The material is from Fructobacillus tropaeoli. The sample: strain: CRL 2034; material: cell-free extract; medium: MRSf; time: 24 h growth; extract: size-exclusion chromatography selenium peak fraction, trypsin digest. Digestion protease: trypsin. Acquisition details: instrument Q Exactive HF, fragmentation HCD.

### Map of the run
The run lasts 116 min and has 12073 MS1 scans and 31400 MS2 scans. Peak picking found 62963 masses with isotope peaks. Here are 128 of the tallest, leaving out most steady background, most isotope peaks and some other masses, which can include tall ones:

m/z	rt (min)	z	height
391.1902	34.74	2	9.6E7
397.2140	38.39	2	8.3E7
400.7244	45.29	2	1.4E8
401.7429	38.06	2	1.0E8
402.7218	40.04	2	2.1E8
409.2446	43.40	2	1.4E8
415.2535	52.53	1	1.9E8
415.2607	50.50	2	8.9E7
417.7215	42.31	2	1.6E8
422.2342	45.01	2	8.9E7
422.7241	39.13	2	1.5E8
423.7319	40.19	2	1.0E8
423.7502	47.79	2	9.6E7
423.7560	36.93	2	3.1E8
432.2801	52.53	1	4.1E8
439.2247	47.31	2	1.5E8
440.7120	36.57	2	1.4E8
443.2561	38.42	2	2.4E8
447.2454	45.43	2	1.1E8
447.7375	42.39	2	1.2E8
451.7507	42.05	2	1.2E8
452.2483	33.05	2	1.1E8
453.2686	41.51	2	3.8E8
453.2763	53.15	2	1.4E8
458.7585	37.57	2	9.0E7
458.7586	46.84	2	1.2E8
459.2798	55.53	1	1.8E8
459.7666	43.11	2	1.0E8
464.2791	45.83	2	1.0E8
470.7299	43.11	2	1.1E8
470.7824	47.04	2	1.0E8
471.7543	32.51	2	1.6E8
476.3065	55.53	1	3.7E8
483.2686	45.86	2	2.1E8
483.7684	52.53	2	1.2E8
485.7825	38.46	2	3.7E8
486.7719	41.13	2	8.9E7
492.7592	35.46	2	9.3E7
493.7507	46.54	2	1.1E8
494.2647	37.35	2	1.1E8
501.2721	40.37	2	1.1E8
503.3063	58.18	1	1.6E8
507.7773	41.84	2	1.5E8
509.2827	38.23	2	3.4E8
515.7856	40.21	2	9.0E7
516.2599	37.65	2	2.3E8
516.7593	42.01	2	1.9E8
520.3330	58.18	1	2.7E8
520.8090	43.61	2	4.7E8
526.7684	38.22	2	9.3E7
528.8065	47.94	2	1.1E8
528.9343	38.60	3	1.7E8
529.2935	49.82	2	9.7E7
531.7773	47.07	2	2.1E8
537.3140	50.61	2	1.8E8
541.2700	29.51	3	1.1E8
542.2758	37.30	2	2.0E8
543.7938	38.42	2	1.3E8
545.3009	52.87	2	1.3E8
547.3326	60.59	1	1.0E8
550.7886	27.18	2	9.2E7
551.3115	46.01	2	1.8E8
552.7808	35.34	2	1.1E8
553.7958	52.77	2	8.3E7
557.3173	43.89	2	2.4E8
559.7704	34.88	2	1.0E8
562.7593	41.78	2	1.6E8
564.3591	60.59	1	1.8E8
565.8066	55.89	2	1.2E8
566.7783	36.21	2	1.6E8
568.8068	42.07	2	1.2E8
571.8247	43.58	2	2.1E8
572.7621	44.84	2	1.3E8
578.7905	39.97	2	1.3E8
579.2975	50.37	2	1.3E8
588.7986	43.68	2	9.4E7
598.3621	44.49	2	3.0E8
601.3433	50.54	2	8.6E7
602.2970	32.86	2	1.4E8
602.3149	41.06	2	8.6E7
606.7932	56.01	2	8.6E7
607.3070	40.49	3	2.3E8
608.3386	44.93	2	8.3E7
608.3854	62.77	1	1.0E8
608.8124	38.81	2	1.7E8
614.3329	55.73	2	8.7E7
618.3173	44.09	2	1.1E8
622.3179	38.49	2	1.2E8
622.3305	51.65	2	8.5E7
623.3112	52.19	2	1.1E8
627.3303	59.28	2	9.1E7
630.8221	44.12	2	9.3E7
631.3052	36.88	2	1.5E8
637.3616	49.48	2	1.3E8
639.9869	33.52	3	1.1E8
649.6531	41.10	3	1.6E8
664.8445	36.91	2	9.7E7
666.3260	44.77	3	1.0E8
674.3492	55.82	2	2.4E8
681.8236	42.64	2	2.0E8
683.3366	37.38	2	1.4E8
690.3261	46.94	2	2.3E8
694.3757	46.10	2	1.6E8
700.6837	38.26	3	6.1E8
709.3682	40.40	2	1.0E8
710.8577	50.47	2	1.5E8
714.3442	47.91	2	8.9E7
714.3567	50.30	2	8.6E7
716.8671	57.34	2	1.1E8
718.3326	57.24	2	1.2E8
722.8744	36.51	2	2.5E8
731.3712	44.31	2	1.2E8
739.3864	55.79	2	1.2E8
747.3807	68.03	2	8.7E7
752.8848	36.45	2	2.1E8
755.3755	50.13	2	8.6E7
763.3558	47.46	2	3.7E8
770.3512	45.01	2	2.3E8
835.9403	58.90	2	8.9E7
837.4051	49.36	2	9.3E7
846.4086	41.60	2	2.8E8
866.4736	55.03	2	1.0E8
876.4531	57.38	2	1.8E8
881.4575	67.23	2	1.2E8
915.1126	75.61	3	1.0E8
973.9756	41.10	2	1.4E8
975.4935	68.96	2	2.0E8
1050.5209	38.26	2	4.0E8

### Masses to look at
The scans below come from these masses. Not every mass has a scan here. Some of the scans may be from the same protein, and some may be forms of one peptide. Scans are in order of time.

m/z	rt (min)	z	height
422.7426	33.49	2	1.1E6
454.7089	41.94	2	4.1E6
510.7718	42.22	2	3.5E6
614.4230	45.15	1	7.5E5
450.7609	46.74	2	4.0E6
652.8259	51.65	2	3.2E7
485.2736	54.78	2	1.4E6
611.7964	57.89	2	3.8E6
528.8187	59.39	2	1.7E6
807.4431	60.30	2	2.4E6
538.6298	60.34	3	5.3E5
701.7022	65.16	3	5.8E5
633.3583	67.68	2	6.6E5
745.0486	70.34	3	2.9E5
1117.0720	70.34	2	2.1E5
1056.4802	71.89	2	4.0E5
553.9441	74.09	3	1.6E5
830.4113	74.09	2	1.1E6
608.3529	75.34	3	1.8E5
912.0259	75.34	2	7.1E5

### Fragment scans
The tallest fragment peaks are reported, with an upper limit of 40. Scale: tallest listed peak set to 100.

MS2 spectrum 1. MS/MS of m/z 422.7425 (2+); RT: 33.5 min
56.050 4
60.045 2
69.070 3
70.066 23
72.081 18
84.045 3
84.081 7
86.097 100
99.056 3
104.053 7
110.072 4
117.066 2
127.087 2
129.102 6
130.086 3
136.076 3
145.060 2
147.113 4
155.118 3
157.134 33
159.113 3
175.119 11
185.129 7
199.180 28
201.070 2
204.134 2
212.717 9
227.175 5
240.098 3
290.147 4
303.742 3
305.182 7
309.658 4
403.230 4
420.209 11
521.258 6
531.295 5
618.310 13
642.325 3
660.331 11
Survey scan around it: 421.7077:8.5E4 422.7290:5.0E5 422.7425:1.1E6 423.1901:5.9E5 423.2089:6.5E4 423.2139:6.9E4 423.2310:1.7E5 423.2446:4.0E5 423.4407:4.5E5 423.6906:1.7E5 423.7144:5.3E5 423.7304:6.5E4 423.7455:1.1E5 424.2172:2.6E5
Best match: ILPTN(deam)GTK (confidence 99%)
Annotated peaks: 70.066 immonium P; 84.081 immonium K-NH3; 86.097 immonium L/I; 129.102 y1-H2O; 130.086 y1-NH3; 147.113 y1; 199.180 a2; 227.175 b2; 305.182 y3; 309.658 y6 2+; 420.209 y4; 521.258 y5; 618.310 y6

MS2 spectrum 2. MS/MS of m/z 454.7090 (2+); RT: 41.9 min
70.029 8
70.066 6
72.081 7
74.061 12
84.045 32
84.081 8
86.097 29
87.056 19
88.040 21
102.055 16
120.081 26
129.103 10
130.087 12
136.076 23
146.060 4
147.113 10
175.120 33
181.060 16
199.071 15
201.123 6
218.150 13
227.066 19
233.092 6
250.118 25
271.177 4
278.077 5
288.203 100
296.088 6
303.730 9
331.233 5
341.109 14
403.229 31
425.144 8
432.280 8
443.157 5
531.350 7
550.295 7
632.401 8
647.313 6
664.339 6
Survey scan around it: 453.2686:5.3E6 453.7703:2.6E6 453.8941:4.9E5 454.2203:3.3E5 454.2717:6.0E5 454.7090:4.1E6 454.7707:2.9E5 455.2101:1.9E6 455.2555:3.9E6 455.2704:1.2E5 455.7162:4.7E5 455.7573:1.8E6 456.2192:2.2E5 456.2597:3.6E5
Best match: EDNFDIR (confidence 99%)
Annotated peaks: 84.045 immonium E-H2O; 86.097 immonium L/I; 87.056 immonium N; 88.040 immonium D; 102.055 a1; 120.081 immonium F; 175.120 y1; 227.066 b2-H2O; 271.177 y2-NH3; 288.203 y2; 341.109 b3-H2O; 403.229 y3; 550.295 y4; 647.313 y5-NH3; 664.339 y5

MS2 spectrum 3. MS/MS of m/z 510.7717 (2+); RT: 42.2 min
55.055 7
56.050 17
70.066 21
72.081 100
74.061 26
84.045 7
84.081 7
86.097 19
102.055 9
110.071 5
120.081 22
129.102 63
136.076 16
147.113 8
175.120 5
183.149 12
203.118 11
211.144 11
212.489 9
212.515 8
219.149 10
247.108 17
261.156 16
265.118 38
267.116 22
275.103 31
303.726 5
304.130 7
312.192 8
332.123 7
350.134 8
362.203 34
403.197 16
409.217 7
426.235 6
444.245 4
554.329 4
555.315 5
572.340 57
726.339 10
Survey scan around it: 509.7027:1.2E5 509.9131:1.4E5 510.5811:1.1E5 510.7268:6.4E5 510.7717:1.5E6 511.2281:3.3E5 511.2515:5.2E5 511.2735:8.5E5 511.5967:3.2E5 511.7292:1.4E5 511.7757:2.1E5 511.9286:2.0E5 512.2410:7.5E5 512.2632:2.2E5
Best match: EYGVPITNK (confidence 99%)
Annotated peaks: 70.066 immonium P; 72.081 immonium V; 74.061 immonium T; 84.045 immonium E-H2O; 84.081 immonium K-NH3; 86.097 immonium L/I; 102.055 a1; 129.102 y1-H2O; 136.076 immonium Y; 147.113 y1; 183.149 int PI-CO; 211.144 int PI; 261.156 y2; 265.118 a2; 275.103 b2-H2O; 312.192 int PIT; 332.123 b3-H2O; 350.134 b3; 362.203 y3; 426.235 int PITN; 554.329 y5-H2O; 555.315 y5-NH3; 572.340 y5

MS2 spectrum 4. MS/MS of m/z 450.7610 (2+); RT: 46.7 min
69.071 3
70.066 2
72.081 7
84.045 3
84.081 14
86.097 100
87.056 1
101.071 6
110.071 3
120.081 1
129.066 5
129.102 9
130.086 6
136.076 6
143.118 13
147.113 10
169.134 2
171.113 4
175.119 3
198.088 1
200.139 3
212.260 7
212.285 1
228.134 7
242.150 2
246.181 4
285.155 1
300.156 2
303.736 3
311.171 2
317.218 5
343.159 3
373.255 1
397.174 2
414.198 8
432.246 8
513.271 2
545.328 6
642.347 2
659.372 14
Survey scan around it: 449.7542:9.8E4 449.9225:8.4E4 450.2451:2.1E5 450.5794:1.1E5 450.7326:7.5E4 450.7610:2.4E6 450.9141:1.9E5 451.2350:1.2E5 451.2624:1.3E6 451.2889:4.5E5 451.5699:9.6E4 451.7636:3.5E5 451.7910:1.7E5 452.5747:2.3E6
Best match: AGINLDAVK (confidence 99%)
Annotated peaks: 72.081 immonium V; 84.081 immonium K-NH3; 86.097 immonium L/I; 87.056 immonium N; 101.071 a2; 129.066 b2; 129.102 y1-H2O; 130.086 y1-NH3; 143.118 int GI-CO; 147.113 y1; 171.113 int GI; 200.139 int IN-CO; 228.134 int IN; 242.150 b3; 246.181 y2; 285.155 int GIN; 300.156 int LDA; 317.218 y3; 343.159 int NLD; 414.198 int NLDA; 432.246 y4; 545.328 y5; 642.347 y6-NH3; 659.372 y6

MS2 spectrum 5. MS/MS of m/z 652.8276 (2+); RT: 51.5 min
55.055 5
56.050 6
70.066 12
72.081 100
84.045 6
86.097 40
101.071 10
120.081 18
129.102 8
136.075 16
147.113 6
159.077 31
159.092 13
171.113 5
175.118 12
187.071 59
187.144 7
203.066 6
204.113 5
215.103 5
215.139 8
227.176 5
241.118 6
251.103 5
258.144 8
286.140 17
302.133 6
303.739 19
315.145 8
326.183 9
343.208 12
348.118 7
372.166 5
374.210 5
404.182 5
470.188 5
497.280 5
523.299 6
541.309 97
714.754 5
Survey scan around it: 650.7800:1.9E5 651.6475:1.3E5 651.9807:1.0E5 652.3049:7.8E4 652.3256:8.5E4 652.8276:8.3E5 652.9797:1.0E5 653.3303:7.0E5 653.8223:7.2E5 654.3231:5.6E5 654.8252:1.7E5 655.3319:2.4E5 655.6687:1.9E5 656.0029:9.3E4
Best match: no confident match

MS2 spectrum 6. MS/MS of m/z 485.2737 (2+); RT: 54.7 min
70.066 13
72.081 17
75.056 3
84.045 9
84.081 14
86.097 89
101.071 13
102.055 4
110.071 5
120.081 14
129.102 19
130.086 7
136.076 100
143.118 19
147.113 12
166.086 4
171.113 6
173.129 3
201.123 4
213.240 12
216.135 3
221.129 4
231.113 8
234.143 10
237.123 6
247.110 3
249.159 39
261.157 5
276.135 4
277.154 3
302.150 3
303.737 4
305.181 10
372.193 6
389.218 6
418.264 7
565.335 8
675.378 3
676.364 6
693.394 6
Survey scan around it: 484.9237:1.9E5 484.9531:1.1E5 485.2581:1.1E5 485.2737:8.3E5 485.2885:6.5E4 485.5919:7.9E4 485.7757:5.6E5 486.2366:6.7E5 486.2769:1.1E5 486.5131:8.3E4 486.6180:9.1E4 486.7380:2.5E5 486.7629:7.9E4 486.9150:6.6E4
Best match: YLQFLASK (confidence 99%)
Annotated peaks: 84.045 immonium Q-NH3; 84.081 immonium K-NH3; 86.097 immonium L/I; 101.071 immonium Q; 120.081 immonium F; 129.102 y1-H2O; 130.086 y1-NH3; 136.076 immonium Y; 147.113 y1; 201.123 y4-NH3 2+; 216.135 y2-H2O; 234.143 y2; 249.159 a2; 261.157 int FL; 276.135 int QF; 277.154 b2; 305.181 y3; 389.218 int LQF; 418.264 y4; 565.335 y5; 675.378 y6-H2O; 676.364 y6-NH3; 693.394 y6

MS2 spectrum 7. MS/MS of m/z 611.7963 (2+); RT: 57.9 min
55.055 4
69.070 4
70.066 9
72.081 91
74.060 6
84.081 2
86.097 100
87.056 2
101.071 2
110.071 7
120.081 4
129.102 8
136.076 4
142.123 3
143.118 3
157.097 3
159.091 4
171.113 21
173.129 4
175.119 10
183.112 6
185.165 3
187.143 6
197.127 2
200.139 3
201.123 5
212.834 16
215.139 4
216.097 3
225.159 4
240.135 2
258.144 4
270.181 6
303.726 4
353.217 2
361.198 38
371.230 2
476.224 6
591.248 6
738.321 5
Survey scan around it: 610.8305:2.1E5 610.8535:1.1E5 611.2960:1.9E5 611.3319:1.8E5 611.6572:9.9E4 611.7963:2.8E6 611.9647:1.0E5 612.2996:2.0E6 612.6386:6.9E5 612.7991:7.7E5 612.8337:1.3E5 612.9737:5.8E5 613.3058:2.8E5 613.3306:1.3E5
Best match: IGVTNFDDWR (confidence 99%)
Annotated peaks: 72.081 immonium V; 74.060 immonium T; 86.097 immonium L/I; 87.056 immonium N; 120.081 immonium F; 129.102 int GV-CO; 143.118 a2; 157.097 int GV; 159.091 immonium W; 171.113 b2; 173.129 int VT-CO; 175.119 y1; 183.112 int VT-H2O; 201.123 int VT; 216.097 int TN; 240.135 int GVT-H2O; 258.144 int GVT; 270.181 b3; 353.217 b4-H2O; 361.198 y2; 371.230 b4; 476.224 y3; 591.248 y4; 738.321 y5

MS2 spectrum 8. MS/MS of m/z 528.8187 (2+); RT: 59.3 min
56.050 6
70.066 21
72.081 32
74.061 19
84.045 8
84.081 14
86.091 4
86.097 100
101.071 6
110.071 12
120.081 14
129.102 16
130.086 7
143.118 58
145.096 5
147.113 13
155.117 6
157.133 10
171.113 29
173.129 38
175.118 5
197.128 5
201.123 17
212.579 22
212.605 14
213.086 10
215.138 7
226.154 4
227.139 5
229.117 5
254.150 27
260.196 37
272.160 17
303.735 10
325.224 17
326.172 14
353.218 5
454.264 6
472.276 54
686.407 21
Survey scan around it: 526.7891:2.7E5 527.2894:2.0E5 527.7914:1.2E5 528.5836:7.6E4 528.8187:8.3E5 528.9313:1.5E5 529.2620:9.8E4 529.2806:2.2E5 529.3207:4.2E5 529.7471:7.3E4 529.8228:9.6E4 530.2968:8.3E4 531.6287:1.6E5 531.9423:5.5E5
Best match: GLTVTLPDLK (confidence 99%)
Annotated peaks: 70.066 immonium P; 72.081 immonium V; 74.061 immonium T; 84.081 immonium K-NH3; 86.097 immonium L/I; 129.102 y1-H2O; 130.086 y1-NH3; 143.118 a2; 147.113 y1; 171.113 b2; 173.129 int TV-CO; 197.128 int LT-H2O; 201.123 int TV; 213.086 int PD; 215.138 int LT; 229.117 int DL; 254.150 b3-H2O; 260.196 y2; 272.160 b3; 326.172 int LPD; 353.218 b4-H2O; 454.264 b5-H2O; 472.276 b5; 686.407 y6

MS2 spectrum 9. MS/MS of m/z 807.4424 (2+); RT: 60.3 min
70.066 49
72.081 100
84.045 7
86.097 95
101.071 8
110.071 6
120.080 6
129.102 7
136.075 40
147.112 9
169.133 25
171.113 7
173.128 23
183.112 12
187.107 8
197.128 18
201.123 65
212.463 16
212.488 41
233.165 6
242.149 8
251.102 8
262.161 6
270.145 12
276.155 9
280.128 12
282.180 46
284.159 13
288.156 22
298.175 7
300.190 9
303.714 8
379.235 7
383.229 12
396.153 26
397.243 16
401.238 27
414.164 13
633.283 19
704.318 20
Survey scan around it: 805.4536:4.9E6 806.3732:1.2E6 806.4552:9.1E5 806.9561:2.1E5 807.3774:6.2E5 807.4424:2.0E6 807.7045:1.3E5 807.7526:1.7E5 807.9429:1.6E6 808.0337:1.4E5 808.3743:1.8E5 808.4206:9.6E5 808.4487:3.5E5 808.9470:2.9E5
Best match: ISVTPVSLIAGNADEK (confidence 90%)
Annotated peaks: 70.066 immonium P; 72.081 immonium V; 84.045 immonium E-H2O; 86.097 immonium L/I; 129.102 y1-H2O; 147.112 y1; 169.133 int PV-CO; 173.128 a2; 183.112 b2-H2O; 187.107 int SV; 197.128 int PV; 201.123 b2; 242.149 int IAG; 270.145 int SVT-H2O; 276.155 y2; 282.180 b3-H2O; 284.159 int PVS; 288.156 int SVT; 298.175 int VTP; 300.190 b3; 383.229 b4-H2O; 397.243 int VTPV; 401.238 b4; 633.283 y6; 704.318 y7

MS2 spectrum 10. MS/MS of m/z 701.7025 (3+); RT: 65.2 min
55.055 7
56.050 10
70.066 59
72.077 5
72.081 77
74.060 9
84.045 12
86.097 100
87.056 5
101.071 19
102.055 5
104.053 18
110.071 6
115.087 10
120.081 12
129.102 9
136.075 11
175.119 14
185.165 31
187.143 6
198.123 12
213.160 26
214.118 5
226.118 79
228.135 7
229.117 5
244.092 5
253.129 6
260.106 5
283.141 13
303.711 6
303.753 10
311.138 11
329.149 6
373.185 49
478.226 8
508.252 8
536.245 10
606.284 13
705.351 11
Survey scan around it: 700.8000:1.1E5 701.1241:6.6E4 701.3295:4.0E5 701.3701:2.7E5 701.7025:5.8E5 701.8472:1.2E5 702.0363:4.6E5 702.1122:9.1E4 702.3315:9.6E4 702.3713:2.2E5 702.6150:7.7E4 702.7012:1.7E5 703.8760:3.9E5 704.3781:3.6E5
Best match: VIVNLNEAMQATLVQSTDR selected as M+1 (confidence 75%)
Annotated peaks: 72.081 immonium V; 74.060 immonium T; 84.045 immonium E-H2O; 86.097 immonium L/I; 87.056 immonium N; 101.071 immonium Q; 102.055 immonium E; 104.053 immonium M; 175.119 y1; 185.165 a2; 213.160 b2; 214.118 int VN; 228.135 int NL; 244.092 int NE; 260.106 int MQ; 373.185 y3-H2O; 478.226 y4; 606.284 y5; 705.351 y6

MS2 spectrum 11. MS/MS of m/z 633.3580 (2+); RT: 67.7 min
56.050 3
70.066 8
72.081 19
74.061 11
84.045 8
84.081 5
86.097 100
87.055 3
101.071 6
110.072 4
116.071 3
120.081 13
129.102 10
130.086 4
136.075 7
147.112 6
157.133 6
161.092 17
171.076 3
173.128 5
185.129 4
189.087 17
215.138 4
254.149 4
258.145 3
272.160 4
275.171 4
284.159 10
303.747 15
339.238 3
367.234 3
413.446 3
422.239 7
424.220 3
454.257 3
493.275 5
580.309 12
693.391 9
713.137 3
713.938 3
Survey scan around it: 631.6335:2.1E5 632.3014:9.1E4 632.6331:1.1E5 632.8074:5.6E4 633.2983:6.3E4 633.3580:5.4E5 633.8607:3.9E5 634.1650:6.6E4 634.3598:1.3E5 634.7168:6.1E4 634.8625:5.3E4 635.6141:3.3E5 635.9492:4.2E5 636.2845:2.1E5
Best match: TSLGTILSAFQK (confidence 99%)
Annotated peaks: 74.061 a1; 84.045 immonium Q-NH3; 84.081 immonium K-NH3; 86.097 immonium L/I; 101.071 immonium Q; 120.081 immonium F; 129.102 y1-H2O; 130.086 y1-NH3; 147.112 y1; 161.092 a2; 171.076 b2-H2O; 189.087 b2; 215.138 int TI; 254.149 int LGT-H2O; 258.145 y2-NH3; 272.160 int LGT; 275.171 y2; 284.159 b3-H2O; 422.239 y3; 493.275 y4; 580.309 y5; 693.391 y6

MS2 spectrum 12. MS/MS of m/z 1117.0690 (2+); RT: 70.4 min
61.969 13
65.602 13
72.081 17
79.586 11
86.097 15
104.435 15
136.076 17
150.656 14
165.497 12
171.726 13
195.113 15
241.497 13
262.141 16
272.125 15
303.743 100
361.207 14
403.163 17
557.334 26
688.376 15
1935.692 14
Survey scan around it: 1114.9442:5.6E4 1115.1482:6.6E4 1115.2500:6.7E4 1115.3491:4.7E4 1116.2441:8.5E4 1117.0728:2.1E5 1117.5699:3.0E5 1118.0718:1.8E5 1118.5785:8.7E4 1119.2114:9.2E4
Best match: VGDMVDYGGLLGTAPVMPVVDK (confidence 90%)
Annotated peaks: 72.081 immonium V; 86.097 immonium L/I; 136.076 immonium Y; 262.141 y2; 272.125 b3; 361.207 y3; 403.163 b4; 557.334 y5; 688.376 y6

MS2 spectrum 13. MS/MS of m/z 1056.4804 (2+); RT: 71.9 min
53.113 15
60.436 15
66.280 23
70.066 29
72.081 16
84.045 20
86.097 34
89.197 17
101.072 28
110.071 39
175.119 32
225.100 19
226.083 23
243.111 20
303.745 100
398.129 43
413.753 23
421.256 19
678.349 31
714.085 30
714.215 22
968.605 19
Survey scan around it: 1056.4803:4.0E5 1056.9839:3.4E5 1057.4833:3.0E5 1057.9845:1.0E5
Best match: QNGDADDFDLETIQEVFR (confidence 60%)
Annotated peaks: 72.081 immonium V; 84.045 immonium E-H2O; 86.097 immonium L/I; 101.072 a1; 175.119 y1; 225.100 b2-H2O; 226.083 b2-NH3; 243.111 b2; 398.129 b4-NH3; 421.256 y3; 678.349 y5

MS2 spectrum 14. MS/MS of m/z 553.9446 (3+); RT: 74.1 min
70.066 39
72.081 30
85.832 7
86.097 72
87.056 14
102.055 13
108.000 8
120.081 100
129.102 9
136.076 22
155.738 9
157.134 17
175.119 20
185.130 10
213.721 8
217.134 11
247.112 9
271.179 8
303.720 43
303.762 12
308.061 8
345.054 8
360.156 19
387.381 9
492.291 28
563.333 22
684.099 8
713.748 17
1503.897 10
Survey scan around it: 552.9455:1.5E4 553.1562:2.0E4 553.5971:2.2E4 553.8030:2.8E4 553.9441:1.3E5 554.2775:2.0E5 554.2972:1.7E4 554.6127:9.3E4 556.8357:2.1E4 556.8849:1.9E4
Best match: LAPFDYNEFAGFLR (confidence 90%)
Annotated peaks: 70.066 immonium P; 86.097 immonium L/I; 87.056 immonium N; 102.055 immonium E; 120.081 immonium F; 136.076 immonium Y; 157.134 a2; 175.119 y1; 185.130 b2; 271.179 y2-NH3; 360.156 int PFD; 492.291 y4; 563.333 y5

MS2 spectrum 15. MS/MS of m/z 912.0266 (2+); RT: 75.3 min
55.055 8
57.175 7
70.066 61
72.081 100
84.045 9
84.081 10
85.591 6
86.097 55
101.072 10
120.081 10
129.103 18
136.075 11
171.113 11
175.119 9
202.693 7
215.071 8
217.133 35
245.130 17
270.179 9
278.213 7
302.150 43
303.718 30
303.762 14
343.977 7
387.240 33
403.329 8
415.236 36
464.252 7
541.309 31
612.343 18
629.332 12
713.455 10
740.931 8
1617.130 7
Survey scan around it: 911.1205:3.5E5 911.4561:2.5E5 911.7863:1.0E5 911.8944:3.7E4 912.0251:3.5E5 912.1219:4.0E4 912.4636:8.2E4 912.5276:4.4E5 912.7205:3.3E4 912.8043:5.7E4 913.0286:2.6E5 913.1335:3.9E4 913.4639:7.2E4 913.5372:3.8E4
Best match: LGVPFGIVDLSLAPTPAR (confidence 90%)
Annotated peaks: 70.066 immonium P; 72.081 immonium V; 86.097 immonium L/I; 120.081 immonium F; 171.113 b2; 175.119 y1; 217.133 int PF-CO; 245.130 int PF; 270.179 b3; 302.150 int PFG; 415.236 int PFGI; 541.309 y5; 612.343 y6; 629.332 int PFGIVD

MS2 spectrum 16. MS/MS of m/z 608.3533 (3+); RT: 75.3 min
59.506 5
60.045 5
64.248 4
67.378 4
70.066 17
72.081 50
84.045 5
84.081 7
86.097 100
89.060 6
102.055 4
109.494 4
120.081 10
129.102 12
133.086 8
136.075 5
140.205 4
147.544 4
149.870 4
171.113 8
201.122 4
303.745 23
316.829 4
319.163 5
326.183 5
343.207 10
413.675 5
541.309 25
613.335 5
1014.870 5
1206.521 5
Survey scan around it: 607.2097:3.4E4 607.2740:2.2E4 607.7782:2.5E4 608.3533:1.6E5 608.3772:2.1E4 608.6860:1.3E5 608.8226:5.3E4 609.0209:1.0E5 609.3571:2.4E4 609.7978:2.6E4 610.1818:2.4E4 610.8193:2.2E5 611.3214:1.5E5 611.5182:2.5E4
Best match: LGVPFGIVDLSLAPTPAR (confidence 60%)
Annotated peaks: 60.045 immonium S; 70.066 immonium P; 72.081 immonium V; 86.097 immonium L/I; 120.081 immonium F; 171.113 b2; 201.122 int LS; 326.183 y3-NH3; 343.207 y3; 541.309 y5

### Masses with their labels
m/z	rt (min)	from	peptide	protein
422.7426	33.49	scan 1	ILPTN(deam)GTK	UPF0210 protein R53137_KAKDMLNK_00637 (A0ABN9YPW0)
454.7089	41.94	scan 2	EDNFDIR	UPF0210 protein R53137_KAKDMLNK_00637 (A0ABN9YPW0)
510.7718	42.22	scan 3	EYGVPITNK	UPF0210 protein R53137_KAKDMLNK_00637 (A0ABN9YPW0)
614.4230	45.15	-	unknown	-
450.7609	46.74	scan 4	AGINLDAVK	UPF0210 protein R53137_KAKDMLNK_00637 (A0ABN9YPW0)
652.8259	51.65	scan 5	unknown	-
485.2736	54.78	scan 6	YLQFLASK	Metaphase chromosome protein 1 (A0ABN9YX86)
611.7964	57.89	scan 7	IGVTNFDDWR	Uncharacterized protein (A0A3F3H242)
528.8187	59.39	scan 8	GLTVTLPDLK	Metaphase chromosome protein 1 (A0ABN9YX86)
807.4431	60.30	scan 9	ISVTPVSLIAGNADEK	a variant or close relative of UPF0210 protein R53137_KAKDMLNK_00637 (A0ABN9YPW0)
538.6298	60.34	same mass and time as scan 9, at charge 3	ISVTPVSLIAGNADEK	a variant or close relative of UPF0210 protein R53137_KAKDMLNK_00637 (A0ABN9YPW0)
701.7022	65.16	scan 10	VIVNLNEAMQATLVQSTDR selected as M+1 (uncertain)	Metaphase chromosome protein 1 (A0ABN9YX86), if the peptide is right
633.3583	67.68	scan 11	TSLGTILSAFQK	Uncharacterized protein (A0A3F3H242)
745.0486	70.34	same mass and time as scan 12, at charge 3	VGDMVDYGGLLGTAPVMPVVDK	UPF0210 protein R53137_KAKDMLNK_00637 (A0ABN9YPW0)
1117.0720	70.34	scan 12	VGDMVDYGGLLGTAPVMPVVDK	UPF0210 protein R53137_KAKDMLNK_00637 (A0ABN9YPW0)
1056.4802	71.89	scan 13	QNGDADDFDLETIQEVFR (uncertain)	Metaphase chromosome protein 1 (A0ABN9YX86), if the peptide is right
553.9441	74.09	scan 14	LAPFDYNEFAGFLR	Metaphase chromosome protein 1 (A0ABN9YX86)
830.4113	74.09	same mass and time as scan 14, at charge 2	LAPFDYNEFAGFLR	Metaphase chromosome protein 1 (A0ABN9YX86)
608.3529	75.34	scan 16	LGVPFGIVDLSLAPTPAR (uncertain)	UPF0210 protein R53137_KAKDMLNK_00637 (A0ABN9YPW0), if the peptide is right
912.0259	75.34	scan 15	LGVPFGIVDLSLAPTPAR	UPF0210 protein R53137_KAKDMLNK_00637 (A0ABN9YPW0)

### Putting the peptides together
- Scans 1, 2, 3, 4, 9, 12 and 15: 7 peptides of UPF0210 protein R53137_KAKDMLNK_00637 (R53137_KAKDMLNK_00637, A0ABN9YPW0) or of its close relatives. Scan 16 may belong here too.
- Scans 6, 8 and 14: 3 peptides of Metaphase chromosome protein 1 (R53137_KAKDMLNK_01022, A0ABN9YX86). These scans cover residues 27-40, 201-210 and 309-316 of its 360 residues. Scans 10 and 13 may belong here too.
- Scans 7 and 11: 2 peptides of Uncharacterized protein (FTRO_0060020, A0A3F3H242). These scans cover residues 41-62 of its 124 residues.